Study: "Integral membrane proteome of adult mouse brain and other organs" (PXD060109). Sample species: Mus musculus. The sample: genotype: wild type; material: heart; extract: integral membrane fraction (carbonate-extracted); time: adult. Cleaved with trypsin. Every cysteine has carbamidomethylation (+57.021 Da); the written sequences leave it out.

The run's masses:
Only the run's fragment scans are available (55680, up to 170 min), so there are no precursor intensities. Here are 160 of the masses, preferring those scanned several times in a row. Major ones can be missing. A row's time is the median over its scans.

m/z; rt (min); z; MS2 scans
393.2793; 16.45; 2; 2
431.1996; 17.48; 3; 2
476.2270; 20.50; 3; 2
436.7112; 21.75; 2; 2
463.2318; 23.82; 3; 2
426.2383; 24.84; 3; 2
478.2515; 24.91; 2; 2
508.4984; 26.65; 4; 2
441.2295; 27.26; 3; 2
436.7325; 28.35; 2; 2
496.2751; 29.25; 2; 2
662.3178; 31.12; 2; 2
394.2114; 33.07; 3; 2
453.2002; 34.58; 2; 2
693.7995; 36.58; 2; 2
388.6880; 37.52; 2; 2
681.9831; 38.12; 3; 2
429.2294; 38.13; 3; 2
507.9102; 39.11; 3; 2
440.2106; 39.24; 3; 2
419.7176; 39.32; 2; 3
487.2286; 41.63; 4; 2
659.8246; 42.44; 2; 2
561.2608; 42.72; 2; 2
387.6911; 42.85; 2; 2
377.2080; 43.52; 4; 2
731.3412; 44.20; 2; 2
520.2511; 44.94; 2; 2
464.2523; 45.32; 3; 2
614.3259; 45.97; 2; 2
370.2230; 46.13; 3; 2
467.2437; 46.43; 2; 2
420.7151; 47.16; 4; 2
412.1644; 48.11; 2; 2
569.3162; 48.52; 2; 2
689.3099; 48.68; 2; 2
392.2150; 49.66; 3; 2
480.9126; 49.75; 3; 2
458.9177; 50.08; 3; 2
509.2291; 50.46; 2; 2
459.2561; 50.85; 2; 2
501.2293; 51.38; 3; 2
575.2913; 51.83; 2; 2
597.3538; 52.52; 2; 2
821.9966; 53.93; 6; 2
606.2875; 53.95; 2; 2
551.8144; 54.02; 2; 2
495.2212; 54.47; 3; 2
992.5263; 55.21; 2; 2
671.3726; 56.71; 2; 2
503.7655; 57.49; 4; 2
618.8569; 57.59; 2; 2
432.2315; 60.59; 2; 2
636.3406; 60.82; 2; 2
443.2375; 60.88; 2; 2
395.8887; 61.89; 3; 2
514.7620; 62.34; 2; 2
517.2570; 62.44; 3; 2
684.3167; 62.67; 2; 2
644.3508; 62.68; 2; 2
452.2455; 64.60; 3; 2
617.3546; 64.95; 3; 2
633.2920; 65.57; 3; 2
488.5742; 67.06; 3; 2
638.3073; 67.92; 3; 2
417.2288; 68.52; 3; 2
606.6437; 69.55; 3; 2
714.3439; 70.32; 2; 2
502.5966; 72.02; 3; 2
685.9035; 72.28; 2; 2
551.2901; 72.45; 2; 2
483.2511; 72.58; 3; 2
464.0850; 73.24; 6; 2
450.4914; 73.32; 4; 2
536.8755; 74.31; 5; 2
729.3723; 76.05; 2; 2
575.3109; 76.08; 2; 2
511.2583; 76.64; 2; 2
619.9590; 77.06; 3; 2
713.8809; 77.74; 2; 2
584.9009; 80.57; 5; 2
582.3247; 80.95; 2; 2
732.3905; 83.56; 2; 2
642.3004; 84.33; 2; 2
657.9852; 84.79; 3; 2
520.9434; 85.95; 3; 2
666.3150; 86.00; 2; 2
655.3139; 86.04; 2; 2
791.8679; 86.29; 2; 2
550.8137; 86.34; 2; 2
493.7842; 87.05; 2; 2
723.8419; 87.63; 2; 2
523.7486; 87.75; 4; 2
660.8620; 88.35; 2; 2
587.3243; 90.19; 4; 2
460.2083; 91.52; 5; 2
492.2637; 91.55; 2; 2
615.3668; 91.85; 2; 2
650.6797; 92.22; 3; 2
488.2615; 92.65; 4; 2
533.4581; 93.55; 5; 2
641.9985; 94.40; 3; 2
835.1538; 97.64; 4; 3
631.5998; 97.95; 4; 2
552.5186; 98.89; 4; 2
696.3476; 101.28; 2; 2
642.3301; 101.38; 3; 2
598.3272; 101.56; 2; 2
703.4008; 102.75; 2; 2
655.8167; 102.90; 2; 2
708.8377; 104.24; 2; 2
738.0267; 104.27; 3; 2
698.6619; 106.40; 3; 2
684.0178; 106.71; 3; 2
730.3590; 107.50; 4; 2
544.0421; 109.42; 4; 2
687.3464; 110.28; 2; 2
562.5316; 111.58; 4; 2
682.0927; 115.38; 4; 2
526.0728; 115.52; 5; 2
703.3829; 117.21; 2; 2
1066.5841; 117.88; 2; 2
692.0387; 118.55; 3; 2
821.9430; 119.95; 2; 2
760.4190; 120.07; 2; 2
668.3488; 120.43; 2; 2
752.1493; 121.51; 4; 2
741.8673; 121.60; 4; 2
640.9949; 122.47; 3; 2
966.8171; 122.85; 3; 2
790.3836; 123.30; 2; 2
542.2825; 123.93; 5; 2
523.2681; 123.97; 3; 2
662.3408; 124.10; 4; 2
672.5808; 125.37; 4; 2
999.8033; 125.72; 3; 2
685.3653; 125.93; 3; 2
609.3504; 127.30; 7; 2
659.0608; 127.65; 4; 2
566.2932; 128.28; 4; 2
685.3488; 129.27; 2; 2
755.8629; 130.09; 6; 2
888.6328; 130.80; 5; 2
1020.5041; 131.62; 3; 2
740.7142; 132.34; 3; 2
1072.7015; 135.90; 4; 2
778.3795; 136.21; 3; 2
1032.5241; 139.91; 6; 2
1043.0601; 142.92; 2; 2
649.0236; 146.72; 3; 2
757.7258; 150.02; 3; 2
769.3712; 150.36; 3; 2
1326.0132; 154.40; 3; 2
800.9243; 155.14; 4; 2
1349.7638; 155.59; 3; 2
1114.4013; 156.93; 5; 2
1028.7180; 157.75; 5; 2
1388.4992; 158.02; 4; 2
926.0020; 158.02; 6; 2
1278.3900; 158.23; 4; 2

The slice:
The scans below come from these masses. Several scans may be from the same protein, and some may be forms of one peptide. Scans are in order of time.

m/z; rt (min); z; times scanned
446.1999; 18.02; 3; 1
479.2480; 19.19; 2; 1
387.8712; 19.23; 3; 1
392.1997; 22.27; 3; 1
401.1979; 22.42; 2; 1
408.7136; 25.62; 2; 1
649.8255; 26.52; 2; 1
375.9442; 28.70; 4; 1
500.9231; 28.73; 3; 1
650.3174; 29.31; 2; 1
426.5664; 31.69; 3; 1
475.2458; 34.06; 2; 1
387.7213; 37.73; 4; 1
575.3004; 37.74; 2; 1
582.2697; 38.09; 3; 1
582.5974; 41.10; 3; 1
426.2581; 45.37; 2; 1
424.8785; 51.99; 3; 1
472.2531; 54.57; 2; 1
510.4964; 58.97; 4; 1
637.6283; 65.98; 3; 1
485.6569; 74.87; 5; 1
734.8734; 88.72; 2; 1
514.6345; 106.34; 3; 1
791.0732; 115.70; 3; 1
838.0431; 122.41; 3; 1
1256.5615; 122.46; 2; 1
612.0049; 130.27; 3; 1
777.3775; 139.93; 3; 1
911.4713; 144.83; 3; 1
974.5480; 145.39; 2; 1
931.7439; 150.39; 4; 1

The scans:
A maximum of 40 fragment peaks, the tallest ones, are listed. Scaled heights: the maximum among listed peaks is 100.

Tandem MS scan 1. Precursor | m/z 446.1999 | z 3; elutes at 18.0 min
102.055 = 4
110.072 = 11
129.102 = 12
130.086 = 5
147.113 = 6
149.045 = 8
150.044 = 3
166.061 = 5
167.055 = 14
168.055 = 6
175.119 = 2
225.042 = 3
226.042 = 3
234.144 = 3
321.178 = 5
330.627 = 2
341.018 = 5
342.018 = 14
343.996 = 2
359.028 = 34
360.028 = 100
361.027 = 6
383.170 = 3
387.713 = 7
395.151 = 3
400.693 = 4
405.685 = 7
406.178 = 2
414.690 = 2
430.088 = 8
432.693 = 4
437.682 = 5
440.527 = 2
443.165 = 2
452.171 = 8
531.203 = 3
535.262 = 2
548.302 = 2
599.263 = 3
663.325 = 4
Likeliest peptide: (fo)-NNHHEENISSK
Chance of being right: 80%
Source protein: Spectrin alpha chain, non-erythrocytic 1 (Sptan1, P16546), if the peptide is right
Matched peaks: 102.06: imm(E), 110.07: imm(H), 129.10: y1-H2O, 130.09: y1-NH3, 147.11: y1, 234.14: y2, 321.18: y3, 330.63: b5 2+, 395.15: b6 2+, 440.53: parent-NH3 3+, 443.17: b7-H2O 2+, 452.17: b7 2+, 531.20: b4, 548.30: y5

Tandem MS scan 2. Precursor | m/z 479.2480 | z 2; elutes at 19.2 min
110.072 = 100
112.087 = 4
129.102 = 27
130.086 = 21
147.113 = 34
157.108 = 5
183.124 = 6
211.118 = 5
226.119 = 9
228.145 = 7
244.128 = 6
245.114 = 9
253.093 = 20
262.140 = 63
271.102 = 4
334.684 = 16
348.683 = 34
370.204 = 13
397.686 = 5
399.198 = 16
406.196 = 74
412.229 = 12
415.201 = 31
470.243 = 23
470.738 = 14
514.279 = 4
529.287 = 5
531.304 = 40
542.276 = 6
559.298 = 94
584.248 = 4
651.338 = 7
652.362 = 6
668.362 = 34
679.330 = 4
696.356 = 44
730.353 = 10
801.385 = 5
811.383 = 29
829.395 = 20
Likeliest peptide: RAPSFHDK
Chance of being right: 99%
Source protein: Cytochrome c oxidase subunit 7B, mitochondrial (Cox7b, P56393)
Matched peaks: 110.07: imm(H), 112.09: imm(R-NH3), 129.10: y1-H2O, 130.09: y1-NH3, 147.11: y1, 211.12: b2-NH3, 228.15: b2, 244.13: y2-H2O, 245.11: y2-NH3, 253.09: int. HD, 262.14: y2, 348.68: b6 2+, 397.69: b7-NH3 2+, 399.20: y3, 406.20: b7 2+, 412.23: b4, 470.24: parent-H2O 2+, 470.74: parent-NH3 2+, 531.30: a5, 542.28: b5-NH3, 559.30: b5, 584.25: int. PSFHD, 668.36: a6, 679.33: b6-NH3, 696.36: b6, 730.35: y6, 801.39: y7, 811.38: b7

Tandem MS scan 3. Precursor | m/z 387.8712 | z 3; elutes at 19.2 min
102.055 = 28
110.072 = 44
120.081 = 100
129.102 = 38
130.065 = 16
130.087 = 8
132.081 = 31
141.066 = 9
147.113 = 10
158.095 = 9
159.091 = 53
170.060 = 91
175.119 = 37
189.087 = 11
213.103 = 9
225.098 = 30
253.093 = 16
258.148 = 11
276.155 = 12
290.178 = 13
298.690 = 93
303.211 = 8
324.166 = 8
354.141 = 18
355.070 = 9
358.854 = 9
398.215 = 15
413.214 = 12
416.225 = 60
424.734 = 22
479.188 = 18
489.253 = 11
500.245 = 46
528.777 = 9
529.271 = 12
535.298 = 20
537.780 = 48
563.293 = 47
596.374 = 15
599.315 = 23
Likeliest peptide: RASTFVSHEK
Chance of being right: 99%
Source protein: LETM1 domain-containing protein 1 (Letmd1, Q924L1)
Matched peaks: 102.06: imm(E), 110.07: imm(H), 120.08: imm(F), 129.10: y1-H2O, 130.09: y1-NH3, 147.11: y1, 158.10: b3 2+, 258.15: y2-H2O, 276.16: y2, 324.17: int. VSH, 354.14: int. SHE, 398.22: b4-H2O, 413.21: y3, 416.23: b4, 500.25: y4, 535.30: a5, 563.29: b5, 599.32: y5

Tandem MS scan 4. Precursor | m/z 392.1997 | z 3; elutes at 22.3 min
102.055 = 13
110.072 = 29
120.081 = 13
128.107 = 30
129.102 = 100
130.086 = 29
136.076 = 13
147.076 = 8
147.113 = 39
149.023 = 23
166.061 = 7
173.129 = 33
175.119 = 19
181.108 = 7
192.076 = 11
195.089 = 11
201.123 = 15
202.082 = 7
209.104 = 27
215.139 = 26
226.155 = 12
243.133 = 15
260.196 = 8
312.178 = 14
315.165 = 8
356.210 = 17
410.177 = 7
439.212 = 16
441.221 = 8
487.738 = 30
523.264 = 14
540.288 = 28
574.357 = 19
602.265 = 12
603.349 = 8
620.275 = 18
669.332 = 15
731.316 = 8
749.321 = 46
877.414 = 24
Likeliest peptide: VTPKEW(ox)RDQ
Chance of being right: 70%
Source protein: Cytochrome c oxidase subunit 7B, mitochondrial (Cox7b, P56393), if the peptide is right
Matched peaks: 102.06: imm(E), 147.08: y1, 173.13: a2, 201.12: b2, 439.21: y6 2+, 487.74: y7 2+, 602.27: y4-H2O, 620.28: y4, 731.32: y5-H2O, 749.32: y5, 877.41: y6

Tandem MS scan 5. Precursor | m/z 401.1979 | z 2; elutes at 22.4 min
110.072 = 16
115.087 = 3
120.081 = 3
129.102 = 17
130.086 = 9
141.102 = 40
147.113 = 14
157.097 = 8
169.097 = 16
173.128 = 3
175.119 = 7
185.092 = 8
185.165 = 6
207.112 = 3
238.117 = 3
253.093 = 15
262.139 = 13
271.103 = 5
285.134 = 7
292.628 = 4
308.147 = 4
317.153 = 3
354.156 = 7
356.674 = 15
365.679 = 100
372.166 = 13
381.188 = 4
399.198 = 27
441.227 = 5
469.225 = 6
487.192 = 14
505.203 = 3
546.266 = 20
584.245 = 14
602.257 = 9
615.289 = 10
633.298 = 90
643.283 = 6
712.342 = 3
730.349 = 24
Compared with scan 2, the neutral mass is about 156.10 Da lighter. Recurring here: that scan's y1, y2, y3 and y6.
Likeliest peptide: APSFHDK
Chance of being right: 99%
Source protein: Cytochrome c oxidase subunit 7B, mitochondrial (Cox7b, P56393)
Matched peaks: 110.07: imm(H), 120.08: imm(F), 129.10: y1-H2O, 130.09: y1-NH3, 141.10: a2, 147.11: y1, 157.10: int. PS-CO, 169.10: b2, 185.09: int. PS, 238.12: b3-H2O, 253.09: int. HD, 262.14: y2, 285.13: int. FH, 308.15: y5-H2O 2+, 317.15: y5 2+, 354.16: int. SFH-H2O, 356.67: y6-H2O 2+, 365.68: y6 2+, 372.17: int. SFH, 381.19: y3-H2O, 399.20: y3, 487.19: int. SFHD, 546.27: y4, 584.25: int. PSFHD, 615.29: y5-H2O, 633.30: y5, 712.34: y6-H2O, 730.35: y6

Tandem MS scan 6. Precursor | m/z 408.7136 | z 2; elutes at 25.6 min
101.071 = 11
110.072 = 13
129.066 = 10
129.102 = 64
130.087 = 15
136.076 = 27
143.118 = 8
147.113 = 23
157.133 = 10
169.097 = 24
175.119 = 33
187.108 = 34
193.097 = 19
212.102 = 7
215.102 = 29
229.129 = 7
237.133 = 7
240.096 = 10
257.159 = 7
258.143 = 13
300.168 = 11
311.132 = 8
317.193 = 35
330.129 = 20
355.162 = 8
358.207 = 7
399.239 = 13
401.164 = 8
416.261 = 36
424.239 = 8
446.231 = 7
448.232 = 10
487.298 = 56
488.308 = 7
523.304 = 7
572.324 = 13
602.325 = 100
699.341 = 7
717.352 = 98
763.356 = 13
Likeliest peptide: VDDAVAAR
Chance of being right: 99%
Source protein: Transmembrane protein 141 (Tmem141, A2AJB2)
Matched peaks: 175.12: y1, 187.11: a2, 215.10: b2, 229.13: y2-NH3, 300.17: y3-NH3, 317.19: y3, 330.13: b3, 399.24: y4-NH3, 401.16: b4, 416.26: y4, 487.30: y5, 602.33: y6, 699.34: y7-H2O, 717.35: y7

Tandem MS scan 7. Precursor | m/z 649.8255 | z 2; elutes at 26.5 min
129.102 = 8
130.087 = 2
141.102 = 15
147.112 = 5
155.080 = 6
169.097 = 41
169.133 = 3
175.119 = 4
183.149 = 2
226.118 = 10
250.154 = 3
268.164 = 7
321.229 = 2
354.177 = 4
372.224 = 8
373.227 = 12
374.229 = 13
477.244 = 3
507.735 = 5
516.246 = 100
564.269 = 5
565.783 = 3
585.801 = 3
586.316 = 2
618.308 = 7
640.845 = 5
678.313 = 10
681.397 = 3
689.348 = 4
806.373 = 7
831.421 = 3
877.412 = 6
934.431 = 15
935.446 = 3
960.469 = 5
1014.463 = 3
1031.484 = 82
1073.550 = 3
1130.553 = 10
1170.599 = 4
Likeliest peptide: APVPGAQNSSQSR
Chance of being right: 99%
Source protein: Stomatin-like protein 2, mitochondrial (Stoml2, Q99JB2)
Matched peaks: 141.10: a2, 155.08: int. PG, 169.10: b2, 175.12: y1, 226.12: int. PGA, 250.15: b3-H2O, 268.16: b3, 354.18: int. PGAQ, 477.24: y4, 507.74: y10-NH3 2+, 516.25: y10 2+, 564.27: y5, 565.78: y11 2+, 678.31: y6, 806.37: y7, 877.41: y8, 934.43: y9, 1014.46: y10-NH3, 1031.48: y10, 1130.55: y11

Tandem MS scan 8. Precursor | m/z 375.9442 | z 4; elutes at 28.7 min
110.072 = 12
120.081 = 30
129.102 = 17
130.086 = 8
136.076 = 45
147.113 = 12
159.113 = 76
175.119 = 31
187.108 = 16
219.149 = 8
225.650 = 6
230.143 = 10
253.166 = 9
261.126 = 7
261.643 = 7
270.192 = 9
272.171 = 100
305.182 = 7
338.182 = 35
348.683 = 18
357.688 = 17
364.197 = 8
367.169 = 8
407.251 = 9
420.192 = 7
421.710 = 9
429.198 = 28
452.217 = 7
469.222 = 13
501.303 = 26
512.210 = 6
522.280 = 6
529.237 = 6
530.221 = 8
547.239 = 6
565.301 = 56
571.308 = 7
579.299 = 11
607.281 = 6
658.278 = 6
Likeliest peptide: VFQGNLDNNSHKK
Chance of being right: 90%
Source protein: Lactadherin (Mfge8, P21956)
Matched peaks: 110.07: imm(H), 120.08: imm(F), 129.10: y1-H2O, 130.09: y1-NH3, 147.11: y1, 219.15: a2, 364.20: y6 2+, 421.71: y7 2+, 452.22: b12 3+, 529.24: b5-NH3

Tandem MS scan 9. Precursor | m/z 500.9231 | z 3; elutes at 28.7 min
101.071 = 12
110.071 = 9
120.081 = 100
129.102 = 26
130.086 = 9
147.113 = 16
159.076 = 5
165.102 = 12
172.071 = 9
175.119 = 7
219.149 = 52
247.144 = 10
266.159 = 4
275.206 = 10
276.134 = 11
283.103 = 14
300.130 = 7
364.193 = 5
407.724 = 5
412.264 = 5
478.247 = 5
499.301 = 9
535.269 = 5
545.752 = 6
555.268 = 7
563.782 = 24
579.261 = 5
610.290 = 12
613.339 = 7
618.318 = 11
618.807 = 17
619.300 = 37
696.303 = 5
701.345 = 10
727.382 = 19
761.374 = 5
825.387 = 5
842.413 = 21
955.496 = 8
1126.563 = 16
Likeliest peptide: VFQGNLDNNSHKK
Chance of being right: 99%
Source protein: Lactadherin (Mfge8, P21956)
Matched peaks: 101.07: imm(Q), 110.07: imm(H), 120.08: imm(F), 129.10: y1-H2O, 130.09: y1-NH3, 147.11: y1, 172.07: int. GN, 219.15: a2, 247.14: b2, 266.16: int. HK, 275.21: y2, 276.13: int. FQ, 300.13: int. QGN, 364.19: y6 2+, 412.26: y3, 478.25: y8 2+, 499.30: y4, 535.27: y9 2+, 555.27: y10-NH3 2+, 563.78: y10 2+, 613.34: y5, 618.81: y11-H2O 2+, 619.30: y11-NH3 2+, 701.35: y12 2+, 727.38: y6, 825.39: y7-NH3, 842.41: y7, 955.50: y8, 1126.56: y10

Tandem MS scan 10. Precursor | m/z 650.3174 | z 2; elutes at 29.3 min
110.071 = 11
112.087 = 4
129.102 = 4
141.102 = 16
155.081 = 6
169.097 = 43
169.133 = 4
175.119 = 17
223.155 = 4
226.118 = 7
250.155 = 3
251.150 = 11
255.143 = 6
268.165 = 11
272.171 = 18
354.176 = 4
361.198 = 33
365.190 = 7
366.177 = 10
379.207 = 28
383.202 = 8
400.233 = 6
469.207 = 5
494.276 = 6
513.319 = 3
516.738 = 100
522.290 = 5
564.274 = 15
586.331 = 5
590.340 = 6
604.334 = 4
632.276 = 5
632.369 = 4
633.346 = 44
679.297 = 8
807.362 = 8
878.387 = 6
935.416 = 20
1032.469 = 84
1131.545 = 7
Relative to scan 7, the neutral mass is about 0.98 Da heavier. Shared peaks include scan 7's b2, b3, y1 and y5. Shifted by that mass: that scan's y6 to 679.30, y7 to 807.36, y8 to 878.39, y9 to 935.42, y10 to 1032.47.
Likeliest peptide: APVPGAQN(deam)SSQSR
Chance of being right: 98%
Source protein: Stomatin-like protein 2, mitochondrial (Stoml2, Q99JB2)
Matched peaks: 112.09: imm(R-NH3), 141.10: a2, 155.08: int. PG, 169.10: b2, 175.12: y1, 226.12: int. PGA, 250.16: b3-H2O, 268.17: b3, 354.18: int. PGAQ, 469.21: int. PGAQN(deam), 516.74: y10 2+, 564.27: y5, 679.30: y6, 807.36: y7, 878.39: y8, 935.42: y9, 1032.47: y10, 1131.55: y11

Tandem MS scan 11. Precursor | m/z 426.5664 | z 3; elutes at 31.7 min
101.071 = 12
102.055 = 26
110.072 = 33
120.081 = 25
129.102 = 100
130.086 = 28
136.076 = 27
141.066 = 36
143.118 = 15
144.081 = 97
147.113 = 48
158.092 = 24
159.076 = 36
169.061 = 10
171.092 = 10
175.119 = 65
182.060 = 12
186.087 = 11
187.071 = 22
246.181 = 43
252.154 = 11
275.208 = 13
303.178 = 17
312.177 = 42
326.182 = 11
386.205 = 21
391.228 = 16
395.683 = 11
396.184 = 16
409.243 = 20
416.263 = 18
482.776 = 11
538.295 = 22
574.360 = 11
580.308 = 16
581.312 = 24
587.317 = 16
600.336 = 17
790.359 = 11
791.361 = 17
Likeliest peptide: NAQDFKEAVKK
Chance of being right: 99%
Source protein: Collagen alpha-1(VI) chain (Col6a1, Q04857)
Matched peaks: 101.07: imm(Q), 102.06: imm(E), 120.08: imm(F), 129.10: y1-H2O, 130.09: y1-NH3, 147.11: y1, 158.09: a2, 169.06: b2-NH3, 186.09: b2, 275.21: y2, 482.78: y8 2+, 538.30: y9-NH3 2+, 574.36: y5

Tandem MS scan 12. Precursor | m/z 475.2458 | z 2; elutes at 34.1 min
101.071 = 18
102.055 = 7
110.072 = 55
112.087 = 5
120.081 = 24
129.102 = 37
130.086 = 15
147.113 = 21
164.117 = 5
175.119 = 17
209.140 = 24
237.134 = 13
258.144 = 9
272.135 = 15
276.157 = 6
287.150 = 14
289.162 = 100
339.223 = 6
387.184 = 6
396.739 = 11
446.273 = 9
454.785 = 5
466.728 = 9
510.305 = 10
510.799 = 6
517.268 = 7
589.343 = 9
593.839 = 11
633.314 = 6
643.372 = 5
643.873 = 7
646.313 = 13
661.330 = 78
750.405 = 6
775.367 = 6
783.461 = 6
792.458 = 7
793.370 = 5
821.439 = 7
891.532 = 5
Likeliest peptide: FRELDNR
Chance of being right: 95%
Source protein: Ammonium transporter Rh type A (Rhag, Q9QUT0)
Matched peaks: 102.06: imm(E), 112.09: imm(R-NH3), 120.08: imm(F), 175.12: y1, 272.14: y2-NH3, 287.15: b2-NH3, 289.16: y2, 466.73: parent-NH3 2+, 517.27: y4, 646.31: y5, 661.33: b5, 775.37: b6

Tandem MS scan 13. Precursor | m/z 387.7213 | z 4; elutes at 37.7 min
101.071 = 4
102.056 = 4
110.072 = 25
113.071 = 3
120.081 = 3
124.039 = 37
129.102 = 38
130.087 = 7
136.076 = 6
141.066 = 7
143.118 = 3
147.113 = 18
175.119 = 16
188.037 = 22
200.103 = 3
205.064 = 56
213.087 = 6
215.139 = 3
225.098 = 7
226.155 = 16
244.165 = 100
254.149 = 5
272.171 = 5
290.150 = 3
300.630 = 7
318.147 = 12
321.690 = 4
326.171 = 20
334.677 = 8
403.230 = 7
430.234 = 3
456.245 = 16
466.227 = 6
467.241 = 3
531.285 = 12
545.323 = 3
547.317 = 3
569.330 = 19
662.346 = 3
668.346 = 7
Likeliest peptide: LKSHTTVIHQLDR
Chance of being right: 90%
Source protein: LETM1 domain-containing protein 1 (Letmd1, Q924L1)
Matched peaks: 101.07: imm(Q), 110.07: imm(H), 175.12: y1, 290.15: y2, 326.17: b6-NH3 2+, 334.68: y5 2+, 403.23: y3, 531.29: y4, 668.35: y5

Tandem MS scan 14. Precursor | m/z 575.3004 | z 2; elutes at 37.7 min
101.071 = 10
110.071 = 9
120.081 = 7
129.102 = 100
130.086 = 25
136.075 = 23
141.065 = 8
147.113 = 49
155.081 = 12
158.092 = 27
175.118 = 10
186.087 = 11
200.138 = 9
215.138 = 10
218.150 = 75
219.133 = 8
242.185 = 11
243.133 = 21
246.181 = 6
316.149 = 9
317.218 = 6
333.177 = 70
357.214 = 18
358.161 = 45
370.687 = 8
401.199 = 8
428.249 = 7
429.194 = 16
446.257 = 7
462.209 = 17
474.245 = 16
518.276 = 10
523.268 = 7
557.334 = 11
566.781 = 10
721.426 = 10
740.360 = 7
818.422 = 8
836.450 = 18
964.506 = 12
Relative to scan 11, the neutral mass is about 128.09 Da lighter. Shared peaks include scan 11's b2 and y1. Moved by the same mass: scan 11's y5 to 446.26 (y4 here).
Likeliest peptide: NAQDFKEAVK
Chance of being right: 99%
Source protein: Collagen alpha-1(VI) chain (Col6a1, Q04857)
Matched peaks: 101.07: imm(Q), 120.08: imm(F), 129.10: y1-H2O, 130.09: y1-NH3, 147.11: y1, 158.09: a2, 186.09: b2, 246.18: y2, 317.22: y3, 428.25: y4-H2O, 446.26: y4, 474.25: y8-NH3 2+, 518.28: y9 2+, 566.78: parent-NH3 2+, 721.43: y6, 836.45: y7, 964.51: y8

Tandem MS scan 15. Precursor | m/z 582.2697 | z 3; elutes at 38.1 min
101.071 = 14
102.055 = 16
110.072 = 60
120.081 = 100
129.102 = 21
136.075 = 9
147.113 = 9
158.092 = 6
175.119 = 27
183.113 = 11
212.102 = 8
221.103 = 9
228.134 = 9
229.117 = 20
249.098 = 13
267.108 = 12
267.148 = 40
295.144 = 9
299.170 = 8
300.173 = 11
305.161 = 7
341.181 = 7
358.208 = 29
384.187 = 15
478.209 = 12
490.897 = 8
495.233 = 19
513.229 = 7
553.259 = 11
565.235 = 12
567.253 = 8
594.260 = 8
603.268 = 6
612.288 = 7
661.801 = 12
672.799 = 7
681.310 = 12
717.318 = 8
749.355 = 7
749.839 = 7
Likeliest peptide: FFQHANHNHVEHEV
Chance of being right: 99%
Source protein: Ammonium transporter Rh type A (Rhag, Q9QUT0)
Matched peaks: 101.07: imm(Q), 102.06: imm(E), 110.07: imm(H), 120.08: imm(F), 229.12: y2-H2O, 249.10: int. EH-H2O, 267.11: int. EH, 267.15: a2, 295.14: b2, 384.19: y3, 513.23: y4, 567.25: b9 2+, 661.80: y11 2+, 672.80: b11-NH3 2+, 681.31: b11 2+, 717.32: y12-NH3 2+, 749.36: y6, 749.84: b12 2+

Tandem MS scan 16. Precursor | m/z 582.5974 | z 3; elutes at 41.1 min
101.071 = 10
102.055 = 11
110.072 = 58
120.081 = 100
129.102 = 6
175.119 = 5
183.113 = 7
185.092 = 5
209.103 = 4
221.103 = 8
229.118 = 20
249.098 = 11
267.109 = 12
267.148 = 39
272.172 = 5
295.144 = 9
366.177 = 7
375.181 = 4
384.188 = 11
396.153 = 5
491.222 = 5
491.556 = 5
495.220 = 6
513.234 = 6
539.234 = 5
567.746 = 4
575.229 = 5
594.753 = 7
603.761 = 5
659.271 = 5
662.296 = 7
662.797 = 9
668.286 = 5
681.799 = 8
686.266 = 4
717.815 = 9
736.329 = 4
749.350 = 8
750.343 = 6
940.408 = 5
Compared with scan 15, this peptide measures about 0.98 Da heavier. Shared peaks include that scan's b2, y3, y4 and y6. Shifted by that mass, divided by the ion's charge: scan 15's b9 2+ to 567.75, b11 2+ to 681.80, b12 2+ to 750.34, y11 2+ to 662.30.
Likeliest peptide: FFQHANHN(deam)HVEHEV
Chance of being right: 50%
Lower-ranked matches: FFQHAN(deam)HNHVEHEV (prob. 40%)
Too few site-determining ions to place the modification firmly.
Source protein: Ammonium transporter Rh type A (Rhag, Q9QUT0)
Matched peaks, assuming the first: 101.07: imm(Q), 102.06: imm(E), 110.07: imm(H), 120.08: imm(F), 209.10: int. HA, 229.12: y2-H2O, 249.10: int. EH-H2O, 267.11: int. EH, 267.15: a2, 295.14: b2, 366.18: y3-H2O, 375.18: y6 2+, 384.19: y3, 396.15: int. EHE, 495.22: y4-H2O, 513.23: y4, 567.75: b9 2+, 662.30: y11 2+, 662.80: y11 2+ isotope, 681.80: b11 2+, 717.82: y12-NH3 2+, 749.35: y6, 750.34: b12 2+

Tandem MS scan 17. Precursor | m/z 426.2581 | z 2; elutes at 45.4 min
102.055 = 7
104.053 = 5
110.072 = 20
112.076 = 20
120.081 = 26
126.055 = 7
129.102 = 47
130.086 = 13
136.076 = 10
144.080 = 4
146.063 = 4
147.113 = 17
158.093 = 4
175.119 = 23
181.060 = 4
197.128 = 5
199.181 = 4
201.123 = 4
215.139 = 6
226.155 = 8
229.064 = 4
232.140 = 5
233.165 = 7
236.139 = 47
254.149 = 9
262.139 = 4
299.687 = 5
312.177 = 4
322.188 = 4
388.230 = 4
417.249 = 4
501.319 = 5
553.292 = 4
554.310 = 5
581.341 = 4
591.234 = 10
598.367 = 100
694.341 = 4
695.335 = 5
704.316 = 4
Likeliest peptide: (fo)-PKPINVR
Chance of being right: 80%
Source protein: Ezrin (Ezr, P26040) (or a close relative), if the peptide is right
Matched peaks: 126.06: b1, 158.09: y1-NH3, 175.12: y1, 226.16: a2, 236.14: b2-H2O, 254.15: b2, 299.69: y5 2+, 388.23: y3, 417.25: parent-H2O 2+, 501.32: y4, 581.34: y5-NH3, 598.37: y5

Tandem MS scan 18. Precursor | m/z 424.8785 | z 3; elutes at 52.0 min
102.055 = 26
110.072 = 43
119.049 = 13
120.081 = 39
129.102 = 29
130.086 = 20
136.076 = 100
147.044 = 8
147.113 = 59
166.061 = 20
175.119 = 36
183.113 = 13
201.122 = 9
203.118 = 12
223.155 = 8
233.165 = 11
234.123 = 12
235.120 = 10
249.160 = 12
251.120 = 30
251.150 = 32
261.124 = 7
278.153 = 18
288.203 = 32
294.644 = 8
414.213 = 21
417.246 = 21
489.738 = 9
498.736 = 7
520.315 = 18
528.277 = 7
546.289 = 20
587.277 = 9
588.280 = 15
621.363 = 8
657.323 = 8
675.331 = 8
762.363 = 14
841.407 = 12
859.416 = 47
Likeliest peptide: YIHPSEEELR
Chance of being right: 99%
Source protein: Transmembrane protein 161A (Tmem161a, Q8VCA6)
Matched peaks: 102.06: imm(E), 110.07: imm(H), 136.08: imm(Y), 175.12: y1, 223.16: int. IH-CO, 235.12: int. HP, 249.16: a2, 251.15: int. IH, 288.20: y2, 414.21: b3, 417.25: y3, 489.74: y8-H2O 2+, 498.74: y8 2+, 528.28: y4-H2O, 546.29: y4, 657.32: y5-H2O, 675.33: y5, 762.36: y6, 841.41: y7-H2O, 859.42: y7

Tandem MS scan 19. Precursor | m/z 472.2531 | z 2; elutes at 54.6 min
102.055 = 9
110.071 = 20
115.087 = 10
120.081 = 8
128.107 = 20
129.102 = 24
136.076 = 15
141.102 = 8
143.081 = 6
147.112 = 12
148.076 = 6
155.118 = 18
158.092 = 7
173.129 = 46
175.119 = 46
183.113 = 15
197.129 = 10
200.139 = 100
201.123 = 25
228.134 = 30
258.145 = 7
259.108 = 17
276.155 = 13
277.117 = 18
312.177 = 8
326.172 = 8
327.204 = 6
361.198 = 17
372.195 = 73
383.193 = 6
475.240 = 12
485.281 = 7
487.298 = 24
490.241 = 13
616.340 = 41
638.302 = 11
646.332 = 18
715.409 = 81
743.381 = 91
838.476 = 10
Likeliest peptide: VTPK(fo)EWR
Chance of being right: 90%
Source protein: Cytochrome c oxidase subunit 7B, mitochondrial (Cox7b, P56393)
Matched peaks: 102.06: imm(E), 158.09: y1-NH3, 173.13: a2, 175.12: y1, 183.11: b2-H2O, 201.12: b2, 361.20: y2, 372.20: y5 2+, 383.19: int. PK(fo)E, 490.24: y3, 646.33: y4, 743.38: y5

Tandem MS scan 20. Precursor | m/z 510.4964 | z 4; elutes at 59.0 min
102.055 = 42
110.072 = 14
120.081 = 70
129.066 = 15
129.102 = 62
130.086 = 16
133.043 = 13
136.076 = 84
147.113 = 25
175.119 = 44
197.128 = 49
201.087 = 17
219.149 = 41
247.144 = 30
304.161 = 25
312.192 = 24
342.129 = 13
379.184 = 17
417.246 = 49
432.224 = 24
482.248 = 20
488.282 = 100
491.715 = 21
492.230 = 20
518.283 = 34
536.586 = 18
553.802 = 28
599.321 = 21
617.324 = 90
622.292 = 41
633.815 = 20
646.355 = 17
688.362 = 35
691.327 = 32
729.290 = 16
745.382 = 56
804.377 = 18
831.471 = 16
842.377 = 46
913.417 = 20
Likeliest peptide: VFANPEDCAGFGKGENAKK
Chance of being right: 99%
Source protein: Microsomal glutathione S-transferase 1 (Mgst1, Q91VS7)
Matched peaks: 102.06: imm(E), 120.08: imm(F), 129.10: y1-H2O, 130.09: y1-NH3, 133.04: imm(C(cam)), 147.11: y1, 219.15: a2, 247.14: b2, 342.13: int. PED, 432.22: b4, 518.28: y10 2+, 536.59: y15 3+, 553.80: y11 2+, 633.82: y12 2+, 646.36: y6, 691.33: y13 2+, 804.38: y15 2+, 831.47: y8
Likely interfering peptide: IGGHGAEYGAEALER/3 at m/z 510.58, with 175.12: y1, 304.16: y2, 417.25: y3, 488.28: y4, 617.32: y5, 622.29: b7, 688.36: y6, 745.38: y7, 842.38: b9, 913.42: b10

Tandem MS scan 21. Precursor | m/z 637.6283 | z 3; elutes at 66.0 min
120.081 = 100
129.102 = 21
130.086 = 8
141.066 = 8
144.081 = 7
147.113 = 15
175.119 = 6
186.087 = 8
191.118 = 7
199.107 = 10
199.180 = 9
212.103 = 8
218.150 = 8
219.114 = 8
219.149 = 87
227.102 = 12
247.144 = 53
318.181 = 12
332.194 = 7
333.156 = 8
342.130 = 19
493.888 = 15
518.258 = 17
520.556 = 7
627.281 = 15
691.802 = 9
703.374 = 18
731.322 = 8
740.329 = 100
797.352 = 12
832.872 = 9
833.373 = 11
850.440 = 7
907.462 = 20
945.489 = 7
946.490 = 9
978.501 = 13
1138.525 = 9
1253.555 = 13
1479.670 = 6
Relative to scan 20, the neutral mass is about 128.09 Da lighter. Recurring here: that scan's b2 and y1. Moved by the same mass, divided by the ion's charge: that scan's y6 to 518.26 (y5 here), y8 to 703.37 (y7 here), y13 2+ to 627.28 (y12 2+ here), y15 2+ to 740.33 (y14 2+ here).
Likeliest peptide: VFANPEDCAGFGKGENAK
Chance of being right: 99%
Source protein: Microsomal glutathione S-transferase 1 (Mgst1, Q91VS7)
Matched peaks: 120.08: imm(F), 129.10: y1-H2O, 130.09: y1-NH3, 147.11: y1, 186.09: int. AN, 191.12: int. FA-CO, 199.11: int. PE-CO, 212.10: int. NP, 218.15: y2, 219.11: int. FA, 219.15: a2, 227.10: int. PE, 247.14: b2, 318.18: b3, 332.19: y3, 333.16: int. FAN, 342.13: int. PED, 518.26: y5, 627.28: y12 2+, 691.80: y13 2+, 703.37: y7, 731.32: y14-H2O 2+, 740.33: y14 2+, 797.35: y15 2+, 832.87: y16 2+, 833.37: y16 2+ isotope, 850.44: y8, 907.46: y9, 978.50: y10, 1138.53: y11, 1253.56: y12

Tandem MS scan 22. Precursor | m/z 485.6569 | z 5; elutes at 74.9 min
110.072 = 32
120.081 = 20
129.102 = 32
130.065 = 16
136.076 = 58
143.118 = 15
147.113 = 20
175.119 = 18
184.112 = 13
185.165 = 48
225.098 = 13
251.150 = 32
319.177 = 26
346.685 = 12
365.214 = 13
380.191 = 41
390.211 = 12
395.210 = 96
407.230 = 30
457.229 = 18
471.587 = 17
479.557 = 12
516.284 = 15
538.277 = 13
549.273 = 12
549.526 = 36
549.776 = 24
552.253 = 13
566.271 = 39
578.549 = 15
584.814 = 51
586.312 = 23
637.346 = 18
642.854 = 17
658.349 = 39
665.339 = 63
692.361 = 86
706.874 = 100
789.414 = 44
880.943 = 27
Likeliest peptide: LVQSHVANYPFHERPPTYLR
Chance of being right: 90%
Source protein: Lipase maturation factor 2 (Lmf2, Q8C3X8)
Matched peaks: 110.07: imm(H), 120.08: imm(F), 136.08: imm(Y), 175.12: y1, 185.17: a2, 390.21: y9 3+, 471.59: y11 3+, 516.28: y8 2+, 584.81: y9 2+, 658.35: y10 2+, 706.87: y11 2+, 880.94: y14 2+
Likely interfering peptide: IHEWVPPSTPYK/3 at m/z 485.25, with 147.11: y1, 251.15: b2, 380.19: b3, 407.23: y3, 566.27: b4, 665.34: b5, 692.36: y6, 789.41: y7

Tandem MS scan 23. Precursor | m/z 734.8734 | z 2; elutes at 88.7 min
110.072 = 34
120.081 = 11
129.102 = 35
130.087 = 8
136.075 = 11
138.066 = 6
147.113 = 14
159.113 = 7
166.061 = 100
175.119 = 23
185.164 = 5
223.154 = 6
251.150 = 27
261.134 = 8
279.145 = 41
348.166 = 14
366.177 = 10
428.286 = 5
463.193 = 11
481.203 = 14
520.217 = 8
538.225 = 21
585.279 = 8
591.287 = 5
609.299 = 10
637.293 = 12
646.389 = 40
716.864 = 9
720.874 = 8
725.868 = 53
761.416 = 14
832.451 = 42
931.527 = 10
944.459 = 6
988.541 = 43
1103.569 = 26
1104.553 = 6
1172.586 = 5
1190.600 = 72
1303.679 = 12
Likeliest peptide: (fo)-HLSDGVADSGLTLR
Chance of being right: 90%
Source protein: Mitochondrial Rho GTPase 1 (Rhot1, Q8BG51)
Matched peaks: 110.07: imm(H), 138.07: a1, 166.06: b1, 175.12: y1, 251.15: a2, 261.13: b2-H2O, 279.15: b2, 348.17: b3-H2O, 366.18: b3, 463.19: b4-H2O, 481.20: b4, 520.22: b5-H2O, 538.23: b5, 609.30: a6, 637.29: b6, 646.39: y6, 725.87: parent-H2O 2+, 761.42: y7, 832.45: y8, 931.53: y9, 988.54: y10, 1103.57: y11, 1172.59: y12-H2O, 1190.60: y12, 1303.68: y13

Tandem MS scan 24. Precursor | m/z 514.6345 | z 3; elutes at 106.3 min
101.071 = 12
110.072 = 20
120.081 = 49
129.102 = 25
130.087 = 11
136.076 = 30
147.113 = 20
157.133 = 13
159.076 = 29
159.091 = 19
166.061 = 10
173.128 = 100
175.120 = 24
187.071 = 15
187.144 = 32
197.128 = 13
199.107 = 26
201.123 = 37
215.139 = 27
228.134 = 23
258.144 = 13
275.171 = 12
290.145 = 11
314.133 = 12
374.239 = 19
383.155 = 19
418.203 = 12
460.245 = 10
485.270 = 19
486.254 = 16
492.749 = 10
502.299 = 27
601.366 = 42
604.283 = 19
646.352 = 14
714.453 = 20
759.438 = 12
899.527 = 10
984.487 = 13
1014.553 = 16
Likeliest peptide: SIITLDGGALVQVQK
Chance of being right: 99%
Source protein: Fatty acid-binding protein, adipocyte (Fabp4, P04117)
Matched peaks: 101.07: imm(Q), 129.10: y1-H2O, 130.09: y1-NH3, 147.11: y1, 173.13: a2, 187.14: int. IT-CO, 197.13: int. IT-H2O, 201.12: b2, 215.14: int. IT, 228.13: int. VQ, 258.14: y2-NH3, 275.17: y2, 374.24: y3, 485.27: y4-NH3, 502.30: y4, 601.37: y5, 714.45: y6, 899.53: y9, 1014.55: y10

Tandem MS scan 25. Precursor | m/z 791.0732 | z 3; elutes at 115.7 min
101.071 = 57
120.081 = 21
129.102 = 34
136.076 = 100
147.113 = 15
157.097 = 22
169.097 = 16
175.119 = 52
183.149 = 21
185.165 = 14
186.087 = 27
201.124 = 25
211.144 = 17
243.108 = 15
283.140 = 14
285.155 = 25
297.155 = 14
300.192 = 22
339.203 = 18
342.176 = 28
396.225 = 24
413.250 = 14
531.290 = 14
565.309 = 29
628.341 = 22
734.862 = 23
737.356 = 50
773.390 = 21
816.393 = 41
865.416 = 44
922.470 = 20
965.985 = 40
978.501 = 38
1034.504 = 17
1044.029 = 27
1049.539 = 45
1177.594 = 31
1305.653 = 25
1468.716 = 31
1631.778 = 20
Likeliest peptide: VGQGVSLVYYQQALQGDFKDR
Chance of being right: 99%
Source protein: Junctional adhesion molecule B (Jam2, Q9JI59)
Matched peaks: 101.07: imm(Q), 120.08: imm(F), 129.10: a2, 136.08: imm(Y), 157.10: b2, 175.12: y1, 186.09: int. GQ, 201.12: int. SL, 243.11: int. GQG, 285.16: b3, 300.19: int. VSL, 342.18: b4, 565.31: y4, 734.86: y12 2+, 737.36: y6, 816.39: y13 2+, 865.42: y7, 922.47: y15 2+, 965.99: y16 2+, 978.50: y8, 1044.03: y18 2+, 1049.54: y9, 1177.59: y10, 1305.65: y11, 1468.72: y12, 1631.78: y13

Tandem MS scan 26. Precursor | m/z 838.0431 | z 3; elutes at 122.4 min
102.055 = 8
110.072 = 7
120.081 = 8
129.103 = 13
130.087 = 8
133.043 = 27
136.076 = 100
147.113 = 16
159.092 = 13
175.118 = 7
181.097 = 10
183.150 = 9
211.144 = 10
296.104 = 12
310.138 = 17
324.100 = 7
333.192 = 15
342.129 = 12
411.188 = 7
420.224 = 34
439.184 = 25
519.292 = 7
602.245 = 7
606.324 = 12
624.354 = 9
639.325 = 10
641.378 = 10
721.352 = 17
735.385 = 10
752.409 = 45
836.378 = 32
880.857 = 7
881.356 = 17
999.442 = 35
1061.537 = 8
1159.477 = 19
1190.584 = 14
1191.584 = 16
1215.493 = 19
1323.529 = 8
Likeliest peptide: LPIWNQPPDEYCYDDSVSWK
Chance of being right: 99%
Source protein: Ammonium transporter Rh type A (Rhag, Q9QUT0)
Matched peaks: 102.06: imm(E), 129.10: y1-H2O, 130.09: y1-NH3, 133.04: imm(C(cam)), 136.08: imm(Y), 147.11: y1, 159.09: imm(W), 183.15: a2, 211.14: b2, 296.10: int. YC-CO, 310.14: int. PPD, 324.10: int. YC, 333.19: y2, 342.13: int. PDE, 420.22: y3, 439.18: int. PPDE, 519.29: y4, 602.25: int. PPDEY, 606.32: y5, 624.35: b5, 639.33: int. PIWNQ, 721.35: y6, 735.39: b6-NH3, 752.41: b6, 836.38: y7, 880.86: y14 2+, 999.44: y8, 1061.54: b9, 1159.48: y9, 1190.58: b10, 1191.58: b10 isotope

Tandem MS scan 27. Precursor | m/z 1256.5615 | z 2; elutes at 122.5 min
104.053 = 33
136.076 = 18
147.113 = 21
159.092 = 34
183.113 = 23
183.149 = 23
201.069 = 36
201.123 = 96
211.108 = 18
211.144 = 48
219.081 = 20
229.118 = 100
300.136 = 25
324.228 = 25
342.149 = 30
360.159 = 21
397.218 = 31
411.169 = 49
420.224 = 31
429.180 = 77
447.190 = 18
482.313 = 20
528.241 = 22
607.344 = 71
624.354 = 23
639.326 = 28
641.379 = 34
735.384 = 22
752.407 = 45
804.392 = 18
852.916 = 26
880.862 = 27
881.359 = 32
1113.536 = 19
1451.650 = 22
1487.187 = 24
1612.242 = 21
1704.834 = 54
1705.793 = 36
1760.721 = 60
Same neutral mass as scan 26, at another charge and at about the same time. Shared peaks include that scan's b2, b5, b6, y1, y3 and y14 2+.
Likeliest peptide: LPIWNQPPDEYCYDDSVSWK
Chance of being right: 90%
Source protein: Ammonium transporter Rh type A (Rhag, Q9QUT0)
Matched peaks: 136.08: imm(Y), 147.11: y1, 159.09: imm(W), 183.15: a2, 211.14: b2, 324.23: b3, 420.22: y3, 624.35: b5, 639.33: int. PIWNQ, 735.38: b6-NH3, 752.41: b6, 880.86: y14 2+, 881.36: y14 2+ isotope, 1760.72: y14
Likely interfering peptide: EVMSVSYASTNLEWLHGCPPPYHTFEEPTYVK/3 at m/z 1256.92, with 229.12: b2, 360.16: b3, 447.19: b4, 607.34: y5, 1704.83: y14

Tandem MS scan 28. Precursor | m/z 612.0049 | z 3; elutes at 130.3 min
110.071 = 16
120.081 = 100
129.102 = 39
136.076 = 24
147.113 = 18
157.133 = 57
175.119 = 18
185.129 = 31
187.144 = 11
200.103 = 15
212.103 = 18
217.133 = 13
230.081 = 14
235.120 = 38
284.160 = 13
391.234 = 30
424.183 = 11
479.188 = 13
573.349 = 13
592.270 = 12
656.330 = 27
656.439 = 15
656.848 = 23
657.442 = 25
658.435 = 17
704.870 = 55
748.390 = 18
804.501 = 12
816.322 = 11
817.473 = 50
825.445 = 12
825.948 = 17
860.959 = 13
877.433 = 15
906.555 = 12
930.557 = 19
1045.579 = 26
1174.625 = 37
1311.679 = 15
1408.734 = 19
Likeliest peptide: LAGALPHEDLPFWLVR
Chance of being right: 99%
Source protein: Lipase maturation factor 2 (Lmf2, Q8C3X8)
Matched peaks: 110.07: imm(H), 120.08: imm(F), 157.13: a2, 175.12: y1, 185.13: b2, 200.10: int. AGA, 235.12: int. PH, 479.19: int. PHED, 573.35: y4, 592.27: int. PHEDL, 704.87: y11 2+, 817.47: y6, 825.45: y14 2+, 825.95: y14 2+ isotope, 860.96: y15 2+, 930.56: y7, 1045.58: y8, 1174.63: y9, 1311.68: y10, 1408.73: y11

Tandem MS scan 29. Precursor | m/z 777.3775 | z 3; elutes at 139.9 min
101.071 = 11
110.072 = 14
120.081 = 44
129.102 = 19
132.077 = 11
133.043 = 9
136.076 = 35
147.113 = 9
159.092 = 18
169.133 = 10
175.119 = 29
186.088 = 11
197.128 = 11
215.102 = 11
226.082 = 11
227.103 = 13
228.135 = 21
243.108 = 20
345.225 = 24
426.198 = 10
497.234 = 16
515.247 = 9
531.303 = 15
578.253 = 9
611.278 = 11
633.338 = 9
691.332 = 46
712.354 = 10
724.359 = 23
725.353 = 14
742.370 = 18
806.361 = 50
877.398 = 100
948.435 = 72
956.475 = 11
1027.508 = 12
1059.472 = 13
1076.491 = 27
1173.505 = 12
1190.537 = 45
Likeliest peptide: ESLNANIVDAINQAADCWGIR
Chance of being right: 99%
Source protein: Stomatin-like protein 2, mitochondrial (Stoml2, Q99JB2)
Matched peaks: 101.07: imm(Q), 133.04: imm(C(cam)), 159.09: imm(W), 175.12: y1, 186.09: int. NA, 215.10: int. VD, 228.14: int. LN, 243.11: int. NQ, 345.23: y3, 426.20: b4-H2O, 497.23: b5-H2O, 515.25: b5, 531.30: y4, 611.28: b6-H2O, 691.33: y5, 724.36: b7-H2O, 725.35: b7-NH3, 742.37: b7, 806.36: y6, 877.40: y7, 948.44: y8, 956.48: b9, 1027.51: b10, 1059.47: y9-NH3, 1076.49: y9, 1173.51: y10-NH3, 1190.54: y10

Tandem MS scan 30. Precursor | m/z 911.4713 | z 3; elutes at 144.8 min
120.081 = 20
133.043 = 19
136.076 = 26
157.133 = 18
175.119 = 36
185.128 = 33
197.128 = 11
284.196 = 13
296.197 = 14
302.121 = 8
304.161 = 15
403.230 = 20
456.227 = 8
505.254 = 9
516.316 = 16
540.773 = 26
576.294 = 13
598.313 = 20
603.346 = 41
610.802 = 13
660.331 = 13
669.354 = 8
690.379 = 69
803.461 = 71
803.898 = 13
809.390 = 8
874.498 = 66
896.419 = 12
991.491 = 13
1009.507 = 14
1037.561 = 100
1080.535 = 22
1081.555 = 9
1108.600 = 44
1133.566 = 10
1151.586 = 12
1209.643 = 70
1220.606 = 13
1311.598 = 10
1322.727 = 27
Likeliest peptide: AIVNTYM(ox)SLAACVITAYALSSLVER
Chance of being right: 99%
Source protein: Ammonium transporter Rh type A (Rhag, Q9QUT0)
Matched peaks: 133.04: imm(C(cam)), 136.08: imm(Y), 157.13: a2, 175.12: y1, 185.13: b2, 284.20: b3, 304.16: y2, 403.23: y3, 516.32: y4, 603.35: y5, 690.38: y6, 803.46: y7, 809.39: b7, 874.50: y8, 896.42: b8, 991.49: b9-H2O, 1009.51: b9, 1037.56: y9, 1080.54: b10, 1108.60: y10, 1133.57: b11-H2O, 1151.59: b11, 1209.64: y11, 1311.60: b12, 1322.73: y12

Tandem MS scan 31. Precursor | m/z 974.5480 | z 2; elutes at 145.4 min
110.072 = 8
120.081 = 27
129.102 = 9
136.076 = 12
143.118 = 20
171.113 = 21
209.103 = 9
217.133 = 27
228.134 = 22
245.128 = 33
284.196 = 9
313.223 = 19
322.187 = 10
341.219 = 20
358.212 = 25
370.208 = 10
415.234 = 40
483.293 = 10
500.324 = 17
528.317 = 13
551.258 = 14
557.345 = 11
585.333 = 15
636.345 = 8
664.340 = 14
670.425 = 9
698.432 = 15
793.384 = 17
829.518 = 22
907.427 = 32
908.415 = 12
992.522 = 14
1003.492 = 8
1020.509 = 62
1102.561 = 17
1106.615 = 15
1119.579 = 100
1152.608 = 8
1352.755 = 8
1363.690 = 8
Likeliest peptide: AHLNDLENIVPFLGIGLL
Chance of being right: 99%
Source protein: Microsomal glutathione S-transferase 1 (Mgst1, Q91VS7)
Matched peaks: 110.07: imm(H), 120.08: imm(F), 143.12: int. LG-CO, 171.11: int. LG, 209.10: b2, 217.13: int. PF-CO, 228.13: int. LN, 245.13: int. PF, 284.20: y3-H2O, 322.19: b3, 341.22: int. LGIG, 358.21: int. PFL, 415.23: int. PFLG, 528.32: int. PFLGI, 551.26: b5, 636.35: a6, 664.34: b6, 793.38: b7, 829.52: y8, 907.43: b8, 1003.49: b9-NH3, 1020.51: b9, 1102.56: b10-NH3, 1119.58: b10, 1363.69: b12

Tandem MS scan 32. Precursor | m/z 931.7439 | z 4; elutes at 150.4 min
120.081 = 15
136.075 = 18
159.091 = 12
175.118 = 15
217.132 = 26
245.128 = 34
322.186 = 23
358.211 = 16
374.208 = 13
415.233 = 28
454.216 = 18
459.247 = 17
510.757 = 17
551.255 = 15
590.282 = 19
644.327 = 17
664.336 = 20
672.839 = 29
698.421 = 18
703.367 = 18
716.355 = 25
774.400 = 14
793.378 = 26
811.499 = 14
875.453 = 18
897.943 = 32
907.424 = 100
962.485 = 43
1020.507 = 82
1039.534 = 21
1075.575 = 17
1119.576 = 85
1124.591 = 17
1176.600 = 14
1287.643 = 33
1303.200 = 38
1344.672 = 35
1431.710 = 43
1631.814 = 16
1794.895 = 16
Compared with scan 31, the neutral mass is about 1775.87 Da heavier. Shared peaks include that scan's b3, b5, b6, b7, b8, b9 and b10.
Likeliest peptide: AHLNDLENIVPFLGIGLLYSLSGPDLSTALMHFR
Chance of being right: 99%
Source protein: Microsomal glutathione S-transferase 1 (Mgst1, Q91VS7)
Matched peaks: 120.08: imm(F), 136.08: imm(Y), 175.12: y1, 217.13: int. PF-CO, 245.13: int. PF, 322.19: b3, 358.21: int. PFL, 415.23: int. PFLG, 454.22: b8 2+, 459.25: y3, 510.76: b9 2+, 551.26: b5, 590.28: y4, 644.33: y11 2+, 664.34: b6, 672.84: y12 2+, 703.37: y5, 716.36: y13 2+, 774.40: y6, 793.38: b7, 875.45: y7, 897.94: y16 2+, 907.42: b8, 962.49: y8, 1020.51: b9, 1039.53: y19 2+, 1075.58: y9, 1119.58: b10, 1124.59: y21 2+, 1287.64: y11, 1303.20: y24 2+, 1344.67: y12, 1431.71: y13, 1631.81: y15, 1794.90: y16

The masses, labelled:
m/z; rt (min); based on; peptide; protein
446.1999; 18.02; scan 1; (fo)-NNHHEENISSK (uncertain); Sptan1, if the peptide is right
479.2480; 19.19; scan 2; RAPSFHDK; Cox7b
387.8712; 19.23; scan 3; RASTFVSHEK; Letmd1
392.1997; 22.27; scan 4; VTPKEW(ox)RDQ (uncertain); Cox7b, if the peptide is right
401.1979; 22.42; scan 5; APSFHDK; Cox7b
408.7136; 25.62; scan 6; VDDAVAAR; Tmem141
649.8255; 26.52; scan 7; APVPGAQNSSQSR; Stoml2
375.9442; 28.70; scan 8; VFQGNLDNNSHKK; Mfge8
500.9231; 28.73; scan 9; VFQGNLDNNSHKK; Mfge8
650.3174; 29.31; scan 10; APVPGAQN(deam)SSQSR; Stoml2
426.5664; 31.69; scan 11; NAQDFKEAVKK; Col6a1
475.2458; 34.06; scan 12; FRELDNR; Rhag
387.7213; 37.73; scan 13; LKSHTTVIHQLDR; Letmd1
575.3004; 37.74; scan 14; NAQDFKEAVK; Col6a1
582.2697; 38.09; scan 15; FFQHANHNHVEHEV; Rhag
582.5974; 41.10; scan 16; FFQHANHN(deam)HVEHEV (site uncertain); Rhag
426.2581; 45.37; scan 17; (fo)-PKPINVR (uncertain); Ezr (or a close relative), if the peptide is right
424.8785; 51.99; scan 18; YIHPSEEELR; Tmem161a
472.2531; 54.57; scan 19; VTPK(fo)EWR; Cox7b
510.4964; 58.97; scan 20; VFANPEDCAGFGKGENAKK; Mgst1
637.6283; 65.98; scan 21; VFANPEDCAGFGKGENAK; Mgst1
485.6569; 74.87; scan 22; LVQSHVANYPFHERPPTYLR; Lmf2
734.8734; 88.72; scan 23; (fo)-HLSDGVADSGLTLR; Rhot1
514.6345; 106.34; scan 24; SIITLDGGALVQVQK; Fabp4
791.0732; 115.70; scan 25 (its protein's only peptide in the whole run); VGQGVSLVYYQQALQGDFKDR; Jam2 (rests on one peptide)
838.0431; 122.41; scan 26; LPIWNQPPDEYCYDDSVSWK; Rhag
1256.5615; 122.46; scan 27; LPIWNQPPDEYCYDDSVSWK; Rhag
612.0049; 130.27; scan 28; LAGALPHEDLPFWLVR; Lmf2
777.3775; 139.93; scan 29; ESLNANIVDAINQAADCWGIR; Stoml2
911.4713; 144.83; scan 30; AIVNTYM(ox)SLAACVITAYALSSLVER; Rhag
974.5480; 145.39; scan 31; AHLNDLENIVPFLGIGLL; Mgst1
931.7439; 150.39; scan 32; AHLNDLENIVPFLGIGLLYSLSGPDLSTALMHFR; Mgst1

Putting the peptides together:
- Scans 2, 5 and 19: 3 peptides of Cytochrome c oxidase subunit 7B, mitochondrial (Cox7b, P56393). These scans cover residues 29-36 and 72-78 of its 80 residues. Scan 4 may belong here too.
- Scans 3 and 13: 2 peptides of LETM1 domain-containing protein 1 (Letmd1, Q924L1). These scans cover residues 200-209 and 276-288 of its 360 residues.
- Scans 7, 10 and 29: 2 peptides of Stomatin-like protein 2, mitochondrial (Stoml2, Q99JB2). These scans cover residues 151-171 and 322-334 of its 353 residues.
- Scans 11 and 14: 2 peptides of Collagen alpha-1(VI) chain (Col6a1, Q04857). These scans cover residues 682-692 of its 1025 residues.
- Scans 12, 15, 16, 26, 27 and 30: 4 peptides of Ammonium transporter Rh type A (Rhag, Q9QUT0). These scans cover residues 249-273, 395-414 and 418-438 of its 438 residues.
- Scans 20, 21, 31 and 32: 4 peptides of Microsomal glutathione S-transferase 1 (Mgst1, Q91VS7). These scans cover residues 43-61 and 75-108 of its 155 residues.
- Scans 22 and 28: 2 peptides of Lipase maturation factor 2 (Lmf2, Q8C3X8). These scans cover residues 156-171 and 538-557 of its 702 residues.